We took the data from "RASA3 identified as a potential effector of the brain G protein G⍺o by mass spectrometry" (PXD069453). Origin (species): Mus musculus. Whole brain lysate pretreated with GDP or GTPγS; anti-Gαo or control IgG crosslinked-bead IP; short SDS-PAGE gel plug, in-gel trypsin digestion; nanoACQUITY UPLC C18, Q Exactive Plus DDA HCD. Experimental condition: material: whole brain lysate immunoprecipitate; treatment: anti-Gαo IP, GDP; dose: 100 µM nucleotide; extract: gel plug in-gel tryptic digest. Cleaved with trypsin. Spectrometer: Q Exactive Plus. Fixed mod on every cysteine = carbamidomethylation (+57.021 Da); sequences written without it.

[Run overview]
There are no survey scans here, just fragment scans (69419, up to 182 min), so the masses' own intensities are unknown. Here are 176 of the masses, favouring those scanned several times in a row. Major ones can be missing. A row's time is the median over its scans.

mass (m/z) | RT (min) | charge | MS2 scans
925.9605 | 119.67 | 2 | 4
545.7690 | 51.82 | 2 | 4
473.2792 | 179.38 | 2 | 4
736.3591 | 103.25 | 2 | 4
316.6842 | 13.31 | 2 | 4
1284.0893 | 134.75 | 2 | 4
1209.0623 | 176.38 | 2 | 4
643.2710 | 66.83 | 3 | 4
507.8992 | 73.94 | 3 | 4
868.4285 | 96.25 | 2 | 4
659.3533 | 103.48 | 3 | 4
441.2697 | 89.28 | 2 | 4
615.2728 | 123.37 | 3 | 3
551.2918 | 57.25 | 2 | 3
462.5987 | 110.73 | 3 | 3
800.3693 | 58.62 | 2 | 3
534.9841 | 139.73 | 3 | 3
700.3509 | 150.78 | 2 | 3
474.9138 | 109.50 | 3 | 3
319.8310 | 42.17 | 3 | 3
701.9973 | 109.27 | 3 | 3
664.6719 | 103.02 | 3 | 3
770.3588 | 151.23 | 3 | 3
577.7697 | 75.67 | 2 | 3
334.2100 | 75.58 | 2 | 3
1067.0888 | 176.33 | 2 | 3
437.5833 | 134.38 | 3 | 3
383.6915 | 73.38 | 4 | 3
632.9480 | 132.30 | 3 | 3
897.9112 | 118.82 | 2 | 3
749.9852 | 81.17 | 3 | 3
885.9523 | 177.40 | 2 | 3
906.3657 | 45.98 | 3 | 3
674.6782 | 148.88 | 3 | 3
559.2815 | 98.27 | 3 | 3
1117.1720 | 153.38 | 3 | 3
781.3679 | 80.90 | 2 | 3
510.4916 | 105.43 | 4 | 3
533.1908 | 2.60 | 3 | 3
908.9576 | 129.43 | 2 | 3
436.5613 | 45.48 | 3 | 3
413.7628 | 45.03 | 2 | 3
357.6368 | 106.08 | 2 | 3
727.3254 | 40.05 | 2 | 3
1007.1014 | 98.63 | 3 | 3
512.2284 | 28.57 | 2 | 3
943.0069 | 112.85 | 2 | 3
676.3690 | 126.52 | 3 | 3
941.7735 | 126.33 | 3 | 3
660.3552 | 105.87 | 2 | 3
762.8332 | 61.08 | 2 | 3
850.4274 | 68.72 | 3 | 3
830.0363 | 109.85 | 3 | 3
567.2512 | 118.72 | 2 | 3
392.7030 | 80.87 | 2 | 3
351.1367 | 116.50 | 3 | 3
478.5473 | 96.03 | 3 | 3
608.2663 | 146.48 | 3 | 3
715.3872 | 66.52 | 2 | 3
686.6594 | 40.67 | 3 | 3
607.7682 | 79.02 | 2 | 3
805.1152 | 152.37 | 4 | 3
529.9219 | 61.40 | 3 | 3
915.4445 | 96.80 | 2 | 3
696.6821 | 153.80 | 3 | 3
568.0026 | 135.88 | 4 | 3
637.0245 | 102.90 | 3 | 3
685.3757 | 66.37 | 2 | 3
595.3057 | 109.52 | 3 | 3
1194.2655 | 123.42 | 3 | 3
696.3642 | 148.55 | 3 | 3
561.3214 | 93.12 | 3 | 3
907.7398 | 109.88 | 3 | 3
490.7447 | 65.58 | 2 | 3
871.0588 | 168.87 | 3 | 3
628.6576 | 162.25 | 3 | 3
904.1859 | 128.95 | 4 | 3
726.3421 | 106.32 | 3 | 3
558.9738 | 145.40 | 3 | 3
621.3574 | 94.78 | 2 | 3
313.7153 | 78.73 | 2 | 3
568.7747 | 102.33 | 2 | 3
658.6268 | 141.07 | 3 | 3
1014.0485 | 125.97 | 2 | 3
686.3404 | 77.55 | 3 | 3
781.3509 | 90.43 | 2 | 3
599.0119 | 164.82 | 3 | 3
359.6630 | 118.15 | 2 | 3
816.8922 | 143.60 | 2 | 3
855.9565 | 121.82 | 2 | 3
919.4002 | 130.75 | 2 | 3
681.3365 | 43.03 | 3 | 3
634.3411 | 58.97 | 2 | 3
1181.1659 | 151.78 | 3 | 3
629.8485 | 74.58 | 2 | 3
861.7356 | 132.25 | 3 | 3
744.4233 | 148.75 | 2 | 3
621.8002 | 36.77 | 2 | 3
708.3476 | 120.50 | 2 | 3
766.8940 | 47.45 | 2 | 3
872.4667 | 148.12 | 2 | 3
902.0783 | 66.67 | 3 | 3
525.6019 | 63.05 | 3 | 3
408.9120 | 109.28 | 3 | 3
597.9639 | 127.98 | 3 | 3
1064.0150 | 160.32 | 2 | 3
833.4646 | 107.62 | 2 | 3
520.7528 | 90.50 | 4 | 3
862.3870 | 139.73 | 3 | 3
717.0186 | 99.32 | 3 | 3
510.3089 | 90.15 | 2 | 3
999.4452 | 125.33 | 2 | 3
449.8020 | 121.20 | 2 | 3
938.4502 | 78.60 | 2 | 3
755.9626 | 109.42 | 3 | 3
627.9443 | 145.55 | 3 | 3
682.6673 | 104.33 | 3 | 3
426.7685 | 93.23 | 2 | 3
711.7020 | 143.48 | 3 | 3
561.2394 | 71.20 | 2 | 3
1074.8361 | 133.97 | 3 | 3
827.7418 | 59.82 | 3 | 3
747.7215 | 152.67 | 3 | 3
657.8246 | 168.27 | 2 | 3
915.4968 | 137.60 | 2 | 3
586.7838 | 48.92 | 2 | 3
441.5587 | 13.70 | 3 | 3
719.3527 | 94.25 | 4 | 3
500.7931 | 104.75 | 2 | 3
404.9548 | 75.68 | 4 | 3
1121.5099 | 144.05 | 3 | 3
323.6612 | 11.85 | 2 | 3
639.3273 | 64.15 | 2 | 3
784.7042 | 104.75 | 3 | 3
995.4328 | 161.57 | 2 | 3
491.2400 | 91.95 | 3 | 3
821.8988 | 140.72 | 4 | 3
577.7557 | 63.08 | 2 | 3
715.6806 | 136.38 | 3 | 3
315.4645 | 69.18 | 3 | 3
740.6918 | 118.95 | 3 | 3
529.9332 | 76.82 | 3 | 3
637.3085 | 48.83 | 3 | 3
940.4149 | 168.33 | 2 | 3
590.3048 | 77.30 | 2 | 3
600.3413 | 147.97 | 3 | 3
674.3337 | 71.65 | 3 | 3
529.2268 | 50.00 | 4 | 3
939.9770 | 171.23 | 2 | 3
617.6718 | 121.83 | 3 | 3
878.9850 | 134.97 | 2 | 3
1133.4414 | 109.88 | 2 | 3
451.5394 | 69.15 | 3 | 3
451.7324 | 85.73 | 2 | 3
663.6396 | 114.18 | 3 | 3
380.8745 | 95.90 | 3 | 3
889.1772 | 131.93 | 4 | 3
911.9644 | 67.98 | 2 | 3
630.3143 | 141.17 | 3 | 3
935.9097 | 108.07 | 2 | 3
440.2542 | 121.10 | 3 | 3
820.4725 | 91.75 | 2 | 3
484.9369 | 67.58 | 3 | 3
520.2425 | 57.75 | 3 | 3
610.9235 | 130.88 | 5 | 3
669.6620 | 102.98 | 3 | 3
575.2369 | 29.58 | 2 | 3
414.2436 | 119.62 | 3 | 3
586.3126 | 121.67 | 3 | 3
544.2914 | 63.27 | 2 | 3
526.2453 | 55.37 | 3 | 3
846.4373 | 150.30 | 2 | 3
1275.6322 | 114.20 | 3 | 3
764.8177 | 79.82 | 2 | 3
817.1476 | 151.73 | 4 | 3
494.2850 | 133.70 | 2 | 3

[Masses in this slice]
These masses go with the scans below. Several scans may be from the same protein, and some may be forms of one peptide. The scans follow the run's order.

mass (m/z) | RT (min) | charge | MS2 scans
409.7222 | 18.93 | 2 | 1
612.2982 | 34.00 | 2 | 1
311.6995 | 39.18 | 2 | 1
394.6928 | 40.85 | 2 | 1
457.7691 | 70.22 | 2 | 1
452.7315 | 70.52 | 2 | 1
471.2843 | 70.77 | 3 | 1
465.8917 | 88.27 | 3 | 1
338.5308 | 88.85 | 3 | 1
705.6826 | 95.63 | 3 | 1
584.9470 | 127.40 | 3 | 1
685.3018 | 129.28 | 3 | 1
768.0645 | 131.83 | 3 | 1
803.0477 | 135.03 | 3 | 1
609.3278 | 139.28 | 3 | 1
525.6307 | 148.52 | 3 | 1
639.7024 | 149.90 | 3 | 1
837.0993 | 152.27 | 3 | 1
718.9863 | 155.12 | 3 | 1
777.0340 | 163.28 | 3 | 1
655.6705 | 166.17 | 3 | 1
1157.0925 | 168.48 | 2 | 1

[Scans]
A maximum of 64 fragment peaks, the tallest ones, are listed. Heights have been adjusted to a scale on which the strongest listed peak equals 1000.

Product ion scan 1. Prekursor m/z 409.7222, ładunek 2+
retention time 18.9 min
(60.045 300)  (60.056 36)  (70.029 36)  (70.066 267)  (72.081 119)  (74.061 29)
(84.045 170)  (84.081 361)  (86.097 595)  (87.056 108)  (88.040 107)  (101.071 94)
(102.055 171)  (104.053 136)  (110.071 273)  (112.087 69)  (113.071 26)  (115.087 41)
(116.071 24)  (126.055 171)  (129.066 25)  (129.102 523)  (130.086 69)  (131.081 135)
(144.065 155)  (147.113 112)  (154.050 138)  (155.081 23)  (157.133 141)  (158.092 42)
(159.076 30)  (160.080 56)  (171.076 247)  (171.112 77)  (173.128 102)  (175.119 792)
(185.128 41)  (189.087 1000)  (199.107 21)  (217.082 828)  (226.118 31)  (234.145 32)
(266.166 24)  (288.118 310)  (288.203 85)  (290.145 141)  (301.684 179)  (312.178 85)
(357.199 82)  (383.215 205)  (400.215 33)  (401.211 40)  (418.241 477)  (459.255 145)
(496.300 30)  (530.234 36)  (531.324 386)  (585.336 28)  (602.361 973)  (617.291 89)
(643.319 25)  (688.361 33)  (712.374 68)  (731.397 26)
Peak identities:
175.12 → y1
290.15 → y2
418.24 → y3
531.32 → y4
266.17 → y4(2+)
602.36 → y5
301.68 → y5(2+)
731.40 → y6
217.08 → b2
288.12 → b3
158.09 → y1-NH3
585.34 → y5-NH3
357.20 → y6-H2O(2+)
60.05 → a1
189.09 → a2
157.13 → internal-AL-CO
185.13 → internal-AL
84.05 → immonium E-H2O
84.08 → immonium K-NH3
86.10 → immonium L/I
88.04 → immonium D
102.06 → immonium E
112.09 → immonium R-NH3
Proposed sequence: SEALKDR [very strong, 98%]
From: Cytoplasmic dynein 1 heavy chain 1 (Dync1h1, Q9JHU4) (or a close relative)

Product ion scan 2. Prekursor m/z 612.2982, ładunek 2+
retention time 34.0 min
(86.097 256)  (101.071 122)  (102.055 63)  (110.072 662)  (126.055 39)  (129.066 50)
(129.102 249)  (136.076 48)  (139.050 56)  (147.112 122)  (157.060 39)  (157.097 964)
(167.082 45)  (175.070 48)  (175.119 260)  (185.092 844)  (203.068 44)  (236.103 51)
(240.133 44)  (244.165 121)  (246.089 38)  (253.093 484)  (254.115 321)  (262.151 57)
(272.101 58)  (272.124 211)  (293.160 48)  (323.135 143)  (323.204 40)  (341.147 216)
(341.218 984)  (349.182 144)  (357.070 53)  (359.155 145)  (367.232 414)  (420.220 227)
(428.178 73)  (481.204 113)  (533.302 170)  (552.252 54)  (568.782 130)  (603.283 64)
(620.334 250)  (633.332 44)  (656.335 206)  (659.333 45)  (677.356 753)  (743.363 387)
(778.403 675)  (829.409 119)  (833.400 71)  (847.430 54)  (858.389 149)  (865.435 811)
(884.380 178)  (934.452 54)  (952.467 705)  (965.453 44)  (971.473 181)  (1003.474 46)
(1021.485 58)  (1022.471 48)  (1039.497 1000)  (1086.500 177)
Peak identities:
175.12 → y1
262.15 → y2
349.18 → y3
420.22 → y4
533.30 → y5
620.33 → y6
677.36 → y7
778.40 → y8
865.44 → y9
952.47 → y10
1039.50 → y11
568.78 → y12(2+)
185.09 → b2
272.12 → b3
359.16 → b4
847.43 → y9-H2O
934.45 → y10-H2O
1021.49 → y11-H2O
1022.47 → y11-NH3
167.08 → b2-H2O
254.12 → b3-H2O
341.15 → b4-H2O
428.18 → b5-H2O
157.10 → a2
157.06 → internal-SS-H2O
175.07 → internal-SS
86.10 → immonium L/I
Proposed sequence: SPSSSTGSIASSR [very strong, 99%]
From: Disintegrin and metalloproteinase domain-containing protein 22 (Adam22, Q9R1V6)
Probable second peptide in the scan: HDIDSPPASER [z=2] - b2 253.09, b4 481.20, y6 656.34, y7 743.36, y8 858.39, y9 971.47, y10 1086.50

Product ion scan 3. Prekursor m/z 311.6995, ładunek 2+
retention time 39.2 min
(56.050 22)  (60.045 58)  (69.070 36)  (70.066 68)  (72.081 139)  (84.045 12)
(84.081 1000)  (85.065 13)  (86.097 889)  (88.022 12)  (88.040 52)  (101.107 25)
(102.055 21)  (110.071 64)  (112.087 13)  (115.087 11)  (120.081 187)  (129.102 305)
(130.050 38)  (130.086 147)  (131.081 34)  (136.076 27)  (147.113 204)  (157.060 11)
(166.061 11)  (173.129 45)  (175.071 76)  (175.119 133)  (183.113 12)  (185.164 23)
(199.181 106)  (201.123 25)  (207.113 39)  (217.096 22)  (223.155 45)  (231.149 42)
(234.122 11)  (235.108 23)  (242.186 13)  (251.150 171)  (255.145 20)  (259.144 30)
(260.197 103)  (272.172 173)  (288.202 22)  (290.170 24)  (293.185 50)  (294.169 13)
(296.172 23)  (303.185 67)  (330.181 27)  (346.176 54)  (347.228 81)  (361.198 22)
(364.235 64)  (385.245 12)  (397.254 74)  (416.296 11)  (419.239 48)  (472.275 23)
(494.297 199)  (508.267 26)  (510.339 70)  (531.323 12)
Peak identities: none made
Proposed sequence: not identified

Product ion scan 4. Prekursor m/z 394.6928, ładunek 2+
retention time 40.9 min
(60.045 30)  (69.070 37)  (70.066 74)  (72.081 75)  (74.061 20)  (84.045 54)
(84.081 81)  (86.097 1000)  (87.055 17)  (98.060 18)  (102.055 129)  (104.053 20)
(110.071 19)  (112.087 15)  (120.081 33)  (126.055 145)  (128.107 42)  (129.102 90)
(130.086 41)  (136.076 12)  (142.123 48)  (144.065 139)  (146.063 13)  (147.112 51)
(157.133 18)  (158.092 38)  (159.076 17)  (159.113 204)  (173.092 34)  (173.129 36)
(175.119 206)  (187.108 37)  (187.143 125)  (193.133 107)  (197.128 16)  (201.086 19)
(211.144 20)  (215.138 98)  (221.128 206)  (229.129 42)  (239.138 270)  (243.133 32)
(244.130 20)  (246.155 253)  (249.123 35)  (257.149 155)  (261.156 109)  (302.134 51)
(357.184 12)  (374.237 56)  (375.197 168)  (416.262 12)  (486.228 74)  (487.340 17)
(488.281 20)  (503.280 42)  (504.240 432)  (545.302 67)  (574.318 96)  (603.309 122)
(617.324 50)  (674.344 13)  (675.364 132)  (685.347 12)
Peak identities:
147.11 → y1
261.16 → y2
375.20 → y4
504.24 → y5
129.10 → y1-H2O
130.09 → y1-NH3
244.13 → y2-NH3
486.23 → y5-H2O
128.11 → a1
257.15 → a2
84.05 → immonium E-H2O
84.08 → immonium K-NH3
86.10 → immonium L/I
87.06 → immonium N
102.06 → immonium E
Proposed sequence: [+42.0106]-IEEGGNK [moderate, 70%]
From: Dystrobrevin beta (Dtnb, O70585), if the peptide is right

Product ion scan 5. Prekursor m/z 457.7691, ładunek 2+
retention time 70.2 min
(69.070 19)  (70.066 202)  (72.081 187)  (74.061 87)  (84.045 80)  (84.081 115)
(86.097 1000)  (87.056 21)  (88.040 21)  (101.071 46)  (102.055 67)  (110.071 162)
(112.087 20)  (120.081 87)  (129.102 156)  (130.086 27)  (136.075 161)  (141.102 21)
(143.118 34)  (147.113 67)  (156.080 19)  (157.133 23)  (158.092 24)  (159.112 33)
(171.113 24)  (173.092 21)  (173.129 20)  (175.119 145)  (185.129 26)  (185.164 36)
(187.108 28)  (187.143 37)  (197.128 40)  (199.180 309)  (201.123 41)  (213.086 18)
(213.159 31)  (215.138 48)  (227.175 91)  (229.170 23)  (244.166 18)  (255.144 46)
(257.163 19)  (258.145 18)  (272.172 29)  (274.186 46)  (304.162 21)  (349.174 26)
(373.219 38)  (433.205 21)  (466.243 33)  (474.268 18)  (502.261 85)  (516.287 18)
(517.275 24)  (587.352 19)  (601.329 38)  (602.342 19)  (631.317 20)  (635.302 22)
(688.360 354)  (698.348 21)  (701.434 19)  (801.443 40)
Peak identities:
175.12 → y1
272.17 → y2
373.22 → y3
502.26 → y4
601.33 → y5
688.36 → y6
801.44 → y7
227.18 → b2
158.09 → y1-NH3
255.14 → y2-NH3
199.18 → a2
159.11 → internal-SV-CO
173.13 → internal-LS-CO
187.11 → internal-SV
201.12 → internal-LS
70.07 → immonium P
72.08 → immonium V
74.06 → immonium T
84.05 → immonium E-H2O
86.10 → immonium L/I
102.06 → immonium E
112.09 → immonium R-NH3
Proposed sequence: LLSVETPR [very strong, 99%]
From: Death-associated protein kinase 1 (Dapk1, Q80YE7)

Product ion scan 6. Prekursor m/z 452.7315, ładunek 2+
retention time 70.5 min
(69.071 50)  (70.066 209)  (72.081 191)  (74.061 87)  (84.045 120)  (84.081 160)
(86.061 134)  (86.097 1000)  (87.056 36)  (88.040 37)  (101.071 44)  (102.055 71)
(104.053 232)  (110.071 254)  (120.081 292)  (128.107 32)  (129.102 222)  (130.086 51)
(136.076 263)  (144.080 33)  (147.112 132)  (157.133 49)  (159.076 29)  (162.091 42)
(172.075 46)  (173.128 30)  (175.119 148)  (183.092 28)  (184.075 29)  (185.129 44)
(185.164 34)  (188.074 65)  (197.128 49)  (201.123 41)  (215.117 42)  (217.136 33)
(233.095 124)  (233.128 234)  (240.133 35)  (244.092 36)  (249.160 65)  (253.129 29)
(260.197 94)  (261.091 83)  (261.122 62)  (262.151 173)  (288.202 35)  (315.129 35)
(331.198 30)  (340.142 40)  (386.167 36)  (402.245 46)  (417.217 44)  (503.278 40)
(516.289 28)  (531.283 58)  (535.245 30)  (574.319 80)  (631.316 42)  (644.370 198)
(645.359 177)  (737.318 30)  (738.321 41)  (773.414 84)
Peak identities:
175.12 → y1
288.20 → y2
402.25 → y3
531.28 → y4
644.37 → y5
773.41 → y6
261.09 → b2
233.10 → a2
84.05 → immonium E-H2O
86.10 → immonium L/I
87.06 → immonium N
102.06 → immonium E
104.05 → immonium M
Proposed sequence: MELENIR [very strong, 99%]
From: Cytohesin-2 (Cyth2, P63034)

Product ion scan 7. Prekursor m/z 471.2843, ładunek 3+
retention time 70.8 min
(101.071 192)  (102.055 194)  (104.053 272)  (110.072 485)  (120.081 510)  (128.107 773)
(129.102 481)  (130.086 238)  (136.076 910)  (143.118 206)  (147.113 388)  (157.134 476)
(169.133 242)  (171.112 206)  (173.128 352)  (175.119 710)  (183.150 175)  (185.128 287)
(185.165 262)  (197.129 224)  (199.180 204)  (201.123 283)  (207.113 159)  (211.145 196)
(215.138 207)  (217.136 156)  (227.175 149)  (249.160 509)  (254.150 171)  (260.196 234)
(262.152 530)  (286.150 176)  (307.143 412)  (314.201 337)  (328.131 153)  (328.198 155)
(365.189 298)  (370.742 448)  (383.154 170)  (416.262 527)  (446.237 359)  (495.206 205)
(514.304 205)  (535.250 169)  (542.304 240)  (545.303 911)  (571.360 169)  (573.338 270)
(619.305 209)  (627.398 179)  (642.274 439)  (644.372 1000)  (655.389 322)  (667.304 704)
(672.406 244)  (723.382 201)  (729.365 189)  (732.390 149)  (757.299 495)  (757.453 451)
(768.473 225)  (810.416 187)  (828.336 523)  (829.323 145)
Peak identities:
175.12 → y1
416.26 → y3
545.30 → y4
644.37 → y5
757.45 → y6
542.30 → b4
655.39 → b5
328.20 → b5(2+)
768.47 → b6
286.15 → y2-NH3
627.40 → a5
101.07 → immonium Q
102.06 → immonium E
Proposed sequence: RKQELLVEIQR [very strong, 99%]
From: Cytohesin-2 (Cyth2, P63034)

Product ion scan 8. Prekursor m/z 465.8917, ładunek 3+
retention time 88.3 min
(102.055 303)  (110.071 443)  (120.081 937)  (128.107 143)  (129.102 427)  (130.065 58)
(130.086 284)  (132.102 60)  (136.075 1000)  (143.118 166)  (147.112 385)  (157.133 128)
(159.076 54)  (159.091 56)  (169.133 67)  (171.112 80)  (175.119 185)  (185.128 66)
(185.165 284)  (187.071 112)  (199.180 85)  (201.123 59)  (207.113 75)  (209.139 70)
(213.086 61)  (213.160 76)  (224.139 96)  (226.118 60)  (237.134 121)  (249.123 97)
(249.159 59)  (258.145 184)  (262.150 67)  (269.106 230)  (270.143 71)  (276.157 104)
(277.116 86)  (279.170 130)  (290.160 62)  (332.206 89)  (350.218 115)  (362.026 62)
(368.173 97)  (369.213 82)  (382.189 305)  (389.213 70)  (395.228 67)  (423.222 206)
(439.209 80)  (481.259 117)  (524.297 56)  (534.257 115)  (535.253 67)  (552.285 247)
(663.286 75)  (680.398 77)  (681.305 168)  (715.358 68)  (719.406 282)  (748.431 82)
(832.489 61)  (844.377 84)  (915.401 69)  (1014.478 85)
Peak identities:
147.11 → y1
276.16 → y2
423.22 → y3
681.31 → y5
844.38 → y6
915.40 → y7
1014.48 → y8
382.19 → b3
481.26 → b4
715.36 → b6
129.10 → y1-H2O
130.09 → y1-NH3
258.15 → y2-H2O
534.26 → y4-H2O
663.29 → y5-H2O
143.12 → internal-VA-CO
171.11 → internal-VA
209.14 → internal-HV-CO
237.13 → internal-HV
249.12 → internal-EF-CO
269.11 → internal-MH
277.12 → internal-EF
368.17 → internal-MHV
439.21 → internal-MHVA
102.06 → immonium E
110.07 → immonium H
120.08 → immonium F
136.08 → immonium Y
Proposed sequence: LMHVAYEEFEK [very strong, 99%]
From: Cytoplasmic dynein 1 heavy chain 1 (Dync1h1, Q9JHU4)

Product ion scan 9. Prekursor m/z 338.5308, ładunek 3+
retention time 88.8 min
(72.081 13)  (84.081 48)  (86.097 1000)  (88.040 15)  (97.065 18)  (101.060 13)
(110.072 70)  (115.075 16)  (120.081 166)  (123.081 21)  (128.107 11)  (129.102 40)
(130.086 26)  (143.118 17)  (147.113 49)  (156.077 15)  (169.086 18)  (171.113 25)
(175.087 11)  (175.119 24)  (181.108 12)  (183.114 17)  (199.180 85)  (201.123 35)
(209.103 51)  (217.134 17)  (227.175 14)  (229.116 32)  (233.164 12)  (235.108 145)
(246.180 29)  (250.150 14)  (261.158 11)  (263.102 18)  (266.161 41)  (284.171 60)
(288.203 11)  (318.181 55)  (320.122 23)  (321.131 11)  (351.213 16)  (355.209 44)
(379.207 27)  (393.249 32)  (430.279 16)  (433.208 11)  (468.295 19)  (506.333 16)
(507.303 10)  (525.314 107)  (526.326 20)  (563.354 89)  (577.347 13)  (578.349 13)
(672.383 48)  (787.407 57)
Peak identities:
147.11 → y1
284.17 → y2
355.21 → y3
468.30 → y4
525.31 → y5
672.38 → y6
787.41 → y7
227.18 → b2
129.10 → y1-H2O
130.09 → y1-NH3
266.16 → y2-H2O
199.18 → a2
143.12 → internal-GL-CO
171.11 → internal-GL
181.11 → internal-AH-CO
201.12 → internal-ID-CO
209.10 → internal-AH
229.12 → internal-ID
235.11 → internal-DF-CO
263.10 → internal-DF
318.18 → internal-FGL
320.12 → internal-DFG
379.21 → internal-GLAH
433.21 → internal-IDFG
84.08 → immonium K-NH3
86.10 → immonium L/I
88.04 → immonium D
110.07 → immonium H
120.08 → immonium F
Proposed sequence: IIDFGLAHK [very strong, 99%]
From: Death-associated protein kinase 1 (Dapk1, Q80YE7)

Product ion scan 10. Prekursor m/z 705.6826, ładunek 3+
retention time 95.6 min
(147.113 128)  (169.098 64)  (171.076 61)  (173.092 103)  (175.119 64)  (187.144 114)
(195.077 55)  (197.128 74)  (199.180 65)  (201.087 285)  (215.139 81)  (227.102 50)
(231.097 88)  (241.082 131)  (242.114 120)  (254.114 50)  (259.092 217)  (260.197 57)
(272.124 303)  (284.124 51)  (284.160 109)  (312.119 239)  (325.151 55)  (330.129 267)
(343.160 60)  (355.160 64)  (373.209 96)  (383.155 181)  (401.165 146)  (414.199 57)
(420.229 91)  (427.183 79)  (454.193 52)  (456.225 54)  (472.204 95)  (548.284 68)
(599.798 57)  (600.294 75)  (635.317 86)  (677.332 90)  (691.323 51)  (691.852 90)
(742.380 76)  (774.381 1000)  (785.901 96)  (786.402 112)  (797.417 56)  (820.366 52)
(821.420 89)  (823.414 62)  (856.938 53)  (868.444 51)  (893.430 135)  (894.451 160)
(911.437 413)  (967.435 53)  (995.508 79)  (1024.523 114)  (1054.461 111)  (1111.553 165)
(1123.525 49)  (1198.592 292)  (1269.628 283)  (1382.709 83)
Peak identities: none made
Proposed sequence: no confident match

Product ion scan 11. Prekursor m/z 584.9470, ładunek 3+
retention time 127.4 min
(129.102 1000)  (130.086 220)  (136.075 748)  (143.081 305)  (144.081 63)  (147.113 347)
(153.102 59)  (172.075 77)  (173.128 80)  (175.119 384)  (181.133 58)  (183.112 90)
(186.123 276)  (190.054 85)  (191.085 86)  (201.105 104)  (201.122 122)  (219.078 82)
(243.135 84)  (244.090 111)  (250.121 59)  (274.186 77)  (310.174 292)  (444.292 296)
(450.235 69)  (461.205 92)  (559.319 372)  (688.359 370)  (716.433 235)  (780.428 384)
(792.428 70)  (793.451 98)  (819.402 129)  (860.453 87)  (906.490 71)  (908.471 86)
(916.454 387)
Peak identities:
175.12 → y1
274.19 → y2
444.29 → y4
559.32 → y5
688.36 → y6
819.40 → y7
916.45 → y8
219.08 → b2
461.21 → b4
191.09 → a2
243.14 → internal-LE
136.08 → immonium Y
Proposed sequence: SMLEVNYPMEN[+0.9840]GIVR [very strong, 99%]
From: Actin-related protein 2 (Actr2, P61161)

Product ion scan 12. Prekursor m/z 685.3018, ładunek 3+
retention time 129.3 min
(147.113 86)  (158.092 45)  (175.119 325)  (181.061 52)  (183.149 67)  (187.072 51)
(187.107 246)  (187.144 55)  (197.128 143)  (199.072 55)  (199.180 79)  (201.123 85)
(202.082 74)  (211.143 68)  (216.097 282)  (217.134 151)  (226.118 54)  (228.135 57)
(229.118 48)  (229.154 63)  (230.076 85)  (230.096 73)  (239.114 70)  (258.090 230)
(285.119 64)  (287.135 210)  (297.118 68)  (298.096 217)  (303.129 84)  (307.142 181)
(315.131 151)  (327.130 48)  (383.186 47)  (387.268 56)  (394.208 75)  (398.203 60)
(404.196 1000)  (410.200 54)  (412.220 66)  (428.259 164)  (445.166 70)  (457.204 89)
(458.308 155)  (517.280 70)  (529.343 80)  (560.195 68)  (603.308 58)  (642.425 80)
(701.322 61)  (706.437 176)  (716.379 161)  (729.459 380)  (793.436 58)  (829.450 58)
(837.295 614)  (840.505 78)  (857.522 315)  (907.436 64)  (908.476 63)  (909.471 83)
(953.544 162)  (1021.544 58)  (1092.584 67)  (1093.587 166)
Peak identities:
147.11 → y1
307.14 → y2
404.20 → y3
517.28 → y4
298.10 → b2
445.17 → b3
560.20 → b4
837.30 → b6
457.20 → internal-NDNL
701.32 → internal-PFNDNL
Proposed sequence: CHFDYNPFNDNLIPCK [very strong, 99%]
From: Protein PALS2 (Pals2, Q9JLB0)

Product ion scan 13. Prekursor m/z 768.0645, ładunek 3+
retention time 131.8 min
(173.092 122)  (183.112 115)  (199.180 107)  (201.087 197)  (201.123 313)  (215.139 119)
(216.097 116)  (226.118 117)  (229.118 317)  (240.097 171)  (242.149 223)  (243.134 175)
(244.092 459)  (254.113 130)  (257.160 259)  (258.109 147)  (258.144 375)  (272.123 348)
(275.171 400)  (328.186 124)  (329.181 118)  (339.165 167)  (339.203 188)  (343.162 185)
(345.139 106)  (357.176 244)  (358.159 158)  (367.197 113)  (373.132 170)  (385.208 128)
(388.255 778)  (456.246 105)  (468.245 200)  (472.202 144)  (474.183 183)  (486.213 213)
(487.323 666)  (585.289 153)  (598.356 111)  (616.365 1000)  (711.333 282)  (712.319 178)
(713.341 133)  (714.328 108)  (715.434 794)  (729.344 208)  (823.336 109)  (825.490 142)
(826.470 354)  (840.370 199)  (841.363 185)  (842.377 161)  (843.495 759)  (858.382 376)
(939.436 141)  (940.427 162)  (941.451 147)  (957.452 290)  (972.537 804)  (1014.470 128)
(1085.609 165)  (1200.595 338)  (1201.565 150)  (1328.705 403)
Peak identities: none made
Proposed sequence: no reliable match

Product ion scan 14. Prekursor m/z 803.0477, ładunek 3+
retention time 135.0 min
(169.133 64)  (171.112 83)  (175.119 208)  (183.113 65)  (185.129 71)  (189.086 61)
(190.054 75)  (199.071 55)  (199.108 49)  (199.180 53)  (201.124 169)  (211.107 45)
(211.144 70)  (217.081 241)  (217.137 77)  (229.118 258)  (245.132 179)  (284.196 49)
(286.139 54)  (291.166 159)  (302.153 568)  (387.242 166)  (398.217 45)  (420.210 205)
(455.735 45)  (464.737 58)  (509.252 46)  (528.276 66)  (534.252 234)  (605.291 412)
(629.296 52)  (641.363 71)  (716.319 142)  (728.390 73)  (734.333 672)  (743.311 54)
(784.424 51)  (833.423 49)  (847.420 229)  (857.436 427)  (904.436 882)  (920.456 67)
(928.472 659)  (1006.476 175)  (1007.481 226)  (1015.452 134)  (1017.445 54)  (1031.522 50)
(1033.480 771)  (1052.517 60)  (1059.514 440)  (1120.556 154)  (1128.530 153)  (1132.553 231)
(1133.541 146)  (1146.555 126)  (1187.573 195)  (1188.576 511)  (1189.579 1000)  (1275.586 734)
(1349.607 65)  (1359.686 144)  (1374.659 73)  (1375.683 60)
Peak identities:
291.17 → y3
420.21 → y4
534.25 → y5
605.29 → y6
734.33 → y7
847.42 → y8
904.44 → y9
1033.48 → y10
1132.55 → y11
528.28 → b4
641.36 → b5
728.39 → b6
857.44 → b7
928.47 → b8
464.74 → b8(2+)
1059.51 → b9
1146.56 → b10
1275.59 → b11
1374.66 → b12
716.32 → y7-H2O
455.74 → b8-H2O(2+)
1128.53 → b10-H2O
629.30 → b11-H2O(2+)
1031.52 → a9
171.11 → internal-GL
183.11 → internal-LS-H2O
189.09 → internal-SE-CO
199.07 → internal-SE-H2O
201.12 → internal-LS
211.11 → internal-EV-H2O
217.08 → internal-SE
229.12 → internal-EV
286.14 → internal-VEG
Proposed sequence: LREELSEAMSEVEGLEANEGSK [very strong, 99%]
From: Cytohesin-2 (Cyth2, P63034)

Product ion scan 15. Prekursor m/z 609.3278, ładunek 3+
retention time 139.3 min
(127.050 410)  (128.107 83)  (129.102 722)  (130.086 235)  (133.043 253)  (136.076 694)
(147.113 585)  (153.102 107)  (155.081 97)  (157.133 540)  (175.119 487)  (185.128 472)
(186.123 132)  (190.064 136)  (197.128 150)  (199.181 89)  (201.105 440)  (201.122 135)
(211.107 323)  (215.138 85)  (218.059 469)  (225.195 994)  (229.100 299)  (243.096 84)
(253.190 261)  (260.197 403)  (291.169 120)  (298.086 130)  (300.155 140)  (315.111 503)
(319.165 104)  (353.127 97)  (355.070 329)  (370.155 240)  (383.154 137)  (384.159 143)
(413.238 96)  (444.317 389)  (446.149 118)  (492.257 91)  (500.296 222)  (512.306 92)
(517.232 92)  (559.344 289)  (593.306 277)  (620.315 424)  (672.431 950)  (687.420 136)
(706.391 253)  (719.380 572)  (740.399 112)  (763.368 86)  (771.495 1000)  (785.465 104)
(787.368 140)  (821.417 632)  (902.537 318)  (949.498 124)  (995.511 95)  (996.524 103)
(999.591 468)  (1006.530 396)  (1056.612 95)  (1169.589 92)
Peak identities: none made
Proposed sequence: unknown

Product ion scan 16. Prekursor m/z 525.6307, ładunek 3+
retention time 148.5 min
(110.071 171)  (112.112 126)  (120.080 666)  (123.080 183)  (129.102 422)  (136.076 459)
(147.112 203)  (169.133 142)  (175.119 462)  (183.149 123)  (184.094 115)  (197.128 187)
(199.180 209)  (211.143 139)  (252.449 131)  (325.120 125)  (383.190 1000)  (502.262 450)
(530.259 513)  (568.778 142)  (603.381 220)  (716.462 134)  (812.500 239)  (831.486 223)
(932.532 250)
Peak identities:
147.11 → y1
603.38 → y5
716.46 → y6
831.49 → y7
932.53 → y8
197.13 → b2
383.19 → b4
530.26 → b5
129.10 → y1-H2O
112.11 → a1
169.13 → a2
502.26 → a5
120.08 → immonium F
Proposed sequence: [+26.0157]-IGEGFLTDLSQLKK [strong, 90%]
From: Glycogen phosphorylase, brain form (Pygb, Q8CI94)

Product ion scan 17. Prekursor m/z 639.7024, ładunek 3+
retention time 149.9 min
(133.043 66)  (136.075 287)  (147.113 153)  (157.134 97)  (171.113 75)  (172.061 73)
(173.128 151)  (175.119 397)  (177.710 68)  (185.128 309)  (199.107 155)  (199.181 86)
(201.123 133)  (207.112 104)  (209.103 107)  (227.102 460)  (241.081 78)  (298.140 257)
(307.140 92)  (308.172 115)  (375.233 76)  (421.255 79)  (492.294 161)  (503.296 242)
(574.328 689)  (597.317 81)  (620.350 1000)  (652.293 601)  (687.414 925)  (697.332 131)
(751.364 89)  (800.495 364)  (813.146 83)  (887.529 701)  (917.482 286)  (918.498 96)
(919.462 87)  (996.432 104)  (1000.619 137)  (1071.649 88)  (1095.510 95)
Peak identities:
175.12 → y1
375.23 → y3
503.30 → y4
574.33 → y5
687.41 → y6
800.50 → y7
887.53 → y8
1000.62 → y9
1071.65 → y10
209.10 → b2
308.17 → b3
421.26 → b4
492.29 → b5
620.35 → b6
917.48 → b9
157.13 → internal-LA-CO
173.13 → internal-IS-CO
185.13 → internal-LA
199.11 → internal-PE-CO
201.12 → internal-IS
227.10 → internal-PE
298.14 → internal-PEA
Proposed sequence: AHVLAQPEAISIIAQSLR [very strong, 99%]
From: Disheveled-associated activator of morphogenesis 2 (Daam2, Q80U19)

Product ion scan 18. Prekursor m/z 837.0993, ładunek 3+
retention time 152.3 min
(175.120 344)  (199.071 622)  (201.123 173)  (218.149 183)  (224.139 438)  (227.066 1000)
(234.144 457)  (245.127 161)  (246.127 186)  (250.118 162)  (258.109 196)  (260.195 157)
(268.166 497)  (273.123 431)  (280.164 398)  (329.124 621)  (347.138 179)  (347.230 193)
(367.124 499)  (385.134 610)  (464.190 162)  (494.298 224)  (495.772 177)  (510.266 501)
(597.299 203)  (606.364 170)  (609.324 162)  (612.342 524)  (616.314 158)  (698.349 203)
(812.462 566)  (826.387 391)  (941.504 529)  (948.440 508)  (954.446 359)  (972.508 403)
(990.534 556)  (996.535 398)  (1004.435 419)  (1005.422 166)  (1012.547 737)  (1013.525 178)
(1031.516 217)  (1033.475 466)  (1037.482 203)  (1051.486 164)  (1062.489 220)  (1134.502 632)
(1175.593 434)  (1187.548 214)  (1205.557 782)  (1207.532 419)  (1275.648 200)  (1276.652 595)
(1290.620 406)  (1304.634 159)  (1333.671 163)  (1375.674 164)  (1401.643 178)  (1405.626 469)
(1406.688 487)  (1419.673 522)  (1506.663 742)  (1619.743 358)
Peak identities:
175.12 → y1
464.19 → y3
1406.69 → y11
606.36 → b5
990.53 → b8
495.77 → b8(2+)
972.51 → b8-H2O
Proposed sequence: HLEILQQQLLQEQAM[+15.9949]LLECR [strong, 90%]
From: non-specific serine/threonine protein kinase (mKIAA0687, Q6ZQ68)

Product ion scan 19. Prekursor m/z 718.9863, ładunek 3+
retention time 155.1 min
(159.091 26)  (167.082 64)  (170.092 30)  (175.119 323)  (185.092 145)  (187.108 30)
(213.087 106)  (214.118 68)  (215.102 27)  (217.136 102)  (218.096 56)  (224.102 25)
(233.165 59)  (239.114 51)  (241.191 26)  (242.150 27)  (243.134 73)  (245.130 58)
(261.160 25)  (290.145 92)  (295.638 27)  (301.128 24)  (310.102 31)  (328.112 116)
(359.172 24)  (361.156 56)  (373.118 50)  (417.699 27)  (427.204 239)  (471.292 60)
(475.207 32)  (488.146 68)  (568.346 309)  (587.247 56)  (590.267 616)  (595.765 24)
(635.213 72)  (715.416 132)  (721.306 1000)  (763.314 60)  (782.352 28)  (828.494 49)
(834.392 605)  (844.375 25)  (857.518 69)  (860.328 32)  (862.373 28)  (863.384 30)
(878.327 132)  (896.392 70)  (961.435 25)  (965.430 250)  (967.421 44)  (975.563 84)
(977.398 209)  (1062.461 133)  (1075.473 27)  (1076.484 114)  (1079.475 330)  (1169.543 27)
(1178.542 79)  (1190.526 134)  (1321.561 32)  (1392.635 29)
Peak identities:
175.12 → y1
290.15 → y2
427.20 → y3
590.27 → y4
295.64 → y4(2+)
721.31 → y5
361.16 → y5(2+)
834.39 → y6
417.70 → y6(2+)
965.43 → y7
1079.48 → y8
1178.54 → y9
1392.64 → y11
213.09 → b2
328.11 → b3
488.15 → b4
635.21 → b5
763.31 → b6
878.33 → b7
977.40 → b8
1076.48 → b9
1190.53 → b10
595.77 → b10(2+)
1321.56 → b11
1062.46 → y8-NH3
310.10 → b3-H2O
860.33 → b7-H2O
587.25 → b10-NH3(2+)
185.09 → a2
187.11 → internal-DV-CO
214.12 → internal-VN
215.10 → internal-DV
217.14 → internal-ML-CO
245.13 → internal-ML
301.13 → internal-YH
359.17 → internal-NML
373.12 → internal-PDC
Proposed sequence: DPDCFKDVVNMLMYHDR [very strong, 99%]
From: Glycogen phosphorylase, brain form (Pygb, Q8CI94)

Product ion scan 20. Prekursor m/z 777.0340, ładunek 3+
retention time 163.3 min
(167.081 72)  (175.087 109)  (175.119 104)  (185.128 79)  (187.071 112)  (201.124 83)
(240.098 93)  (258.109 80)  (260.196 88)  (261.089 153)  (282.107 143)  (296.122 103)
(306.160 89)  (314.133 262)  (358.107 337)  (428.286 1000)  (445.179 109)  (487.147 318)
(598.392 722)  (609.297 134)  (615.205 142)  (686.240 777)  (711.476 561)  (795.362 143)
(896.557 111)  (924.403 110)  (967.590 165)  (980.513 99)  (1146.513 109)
Peak identities:
260.20 → y2
428.29 → y4
598.39 → y6
711.48 → y7
896.56 → y9
967.59 → y10
358.11 → b3
487.15 → b4
615.21 → b5
686.24 → b6
185.13 → internal-AL
240.10 → internal-EQ-H2O
258.11 → internal-EQ
261.09 → internal-ME
296.12 → internal-PSE-H2O
314.13 → internal-PSE
Proposed sequence: [-17.0265]-QDMEQAMTPSEMANALGLPALK [strong, 90%]
From: ADP-ribosylation factor-like protein 1 (Arl1, P61211)

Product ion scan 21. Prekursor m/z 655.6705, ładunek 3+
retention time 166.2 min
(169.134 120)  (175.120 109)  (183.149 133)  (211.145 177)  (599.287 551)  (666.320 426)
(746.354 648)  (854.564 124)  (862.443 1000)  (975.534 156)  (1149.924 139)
Peak identities:
175.12 → y1
666.32 → y6
862.44 → y8
975.53 → y9
211.15 → b2
599.29 → b5
746.35 → b6
183.15 → a2
Proposed sequence: [+26.0157]-LAMQEFMILPVGAESFR [weak, 40%]
From: Gamma-enolase (Eno2, P17183), if the peptide is right

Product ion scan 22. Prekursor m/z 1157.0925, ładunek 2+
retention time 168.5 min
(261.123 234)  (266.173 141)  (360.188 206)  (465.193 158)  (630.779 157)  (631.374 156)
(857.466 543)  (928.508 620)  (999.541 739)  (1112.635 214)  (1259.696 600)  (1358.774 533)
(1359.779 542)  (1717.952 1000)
Peak identities:
631.37 → y5
857.47 → y7
928.51 → y8
999.54 → y9
1112.64 → y10
1259.70 → y11
1358.77 → y12
1717.95 → y15
465.19 → b4
261.12 → internal-PY
360.19 → internal-PYV
1359.78 → y12 iso1
Proposed sequence: TSEFMPYVVFIAAPELETLR [strong, 90%]
From: Protein PALS2 (Pals2, Q9JLB0)

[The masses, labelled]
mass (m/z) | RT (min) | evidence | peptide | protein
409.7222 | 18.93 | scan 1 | SEALKDR | Dync1h1 (or a close relative)
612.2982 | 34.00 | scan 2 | SPSSSTGSIASSR | Adam22
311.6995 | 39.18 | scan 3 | unknown | -
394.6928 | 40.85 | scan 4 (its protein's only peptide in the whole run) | [+42.0106]-IEEGGNK (uncertain) | Dtnb, if the peptide is right (rests on one peptide)
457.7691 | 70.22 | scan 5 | LLSVETPR | Dapk1
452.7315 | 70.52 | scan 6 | MELENIR | Cyth2
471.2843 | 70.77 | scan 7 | RKQELLVEIQR | Cyth2
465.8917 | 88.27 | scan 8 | LMHVAYEEFEK | Dync1h1
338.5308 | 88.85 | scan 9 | IIDFGLAHK | Dapk1
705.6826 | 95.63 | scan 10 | unknown | -
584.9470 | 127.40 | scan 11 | SMLEVNYPMEN[+0.9840]GIVR | Actr2
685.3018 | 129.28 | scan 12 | CHFDYNPFNDNLIPCK | Pals2
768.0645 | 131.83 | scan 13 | unknown | -
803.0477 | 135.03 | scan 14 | LREELSEAMSEVEGLEANEGSK | Cyth2
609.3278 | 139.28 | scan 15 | unknown | -
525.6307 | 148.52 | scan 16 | [+26.0157]-IGEGFLTDLSQLKK | Pygb
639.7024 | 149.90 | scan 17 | AHVLAQPEAISIIAQSLR | Daam2
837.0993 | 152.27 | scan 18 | HLEILQQQLLQEQAM[+15.9949]LLECR | non-specific serine/threonine protein kinase (Q6ZQ68)
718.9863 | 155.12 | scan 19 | DPDCFKDVVNMLMYHDR | Pygb
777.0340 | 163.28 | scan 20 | [-17.0265]-QDMEQAMTPSEMANALGLPALK | Arl1
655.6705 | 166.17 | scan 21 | [+26.0157]-LAMQEFMILPVGAESFR (only a guess) | Eno2, if the peptide is right
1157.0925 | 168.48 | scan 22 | TSEFMPYVVFIAAPELETLR | Pals2

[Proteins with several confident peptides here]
- Scans 1 and 8: 2 peptides of Cytoplasmic dynein 1 heavy chain 1 (Dync1h1, Q9JHU4). These scans cover residues 399-409 and 1403-1409 of its 4644 residues. 1 of the peptides could also come from a close relative.
- Scans 5 and 9: 2 peptides of Death-associated protein kinase 1 (Dapk1, Q80YE7). These scans cover residues 159-167 and 1048-1055 of its 1442 residues.
- Scans 6, 7 and 14: 3 peptides of Cytohesin-2 (Cyth2, P63034). These scans cover residues 17-23 and 25-57 of its 400 residues.
- Scans 12 and 22: 2 peptides of Protein PALS2 (Pals2, Q9JLB0). These scans cover residues 235-250 and 459-478 of its 553 residues.
- Scans 16 and 19: 2 peptides of Glycogen phosphorylase, brain form (Pygb, Q8CI94). These scans cover residues 508-521 and 755-771 of its 843 residues.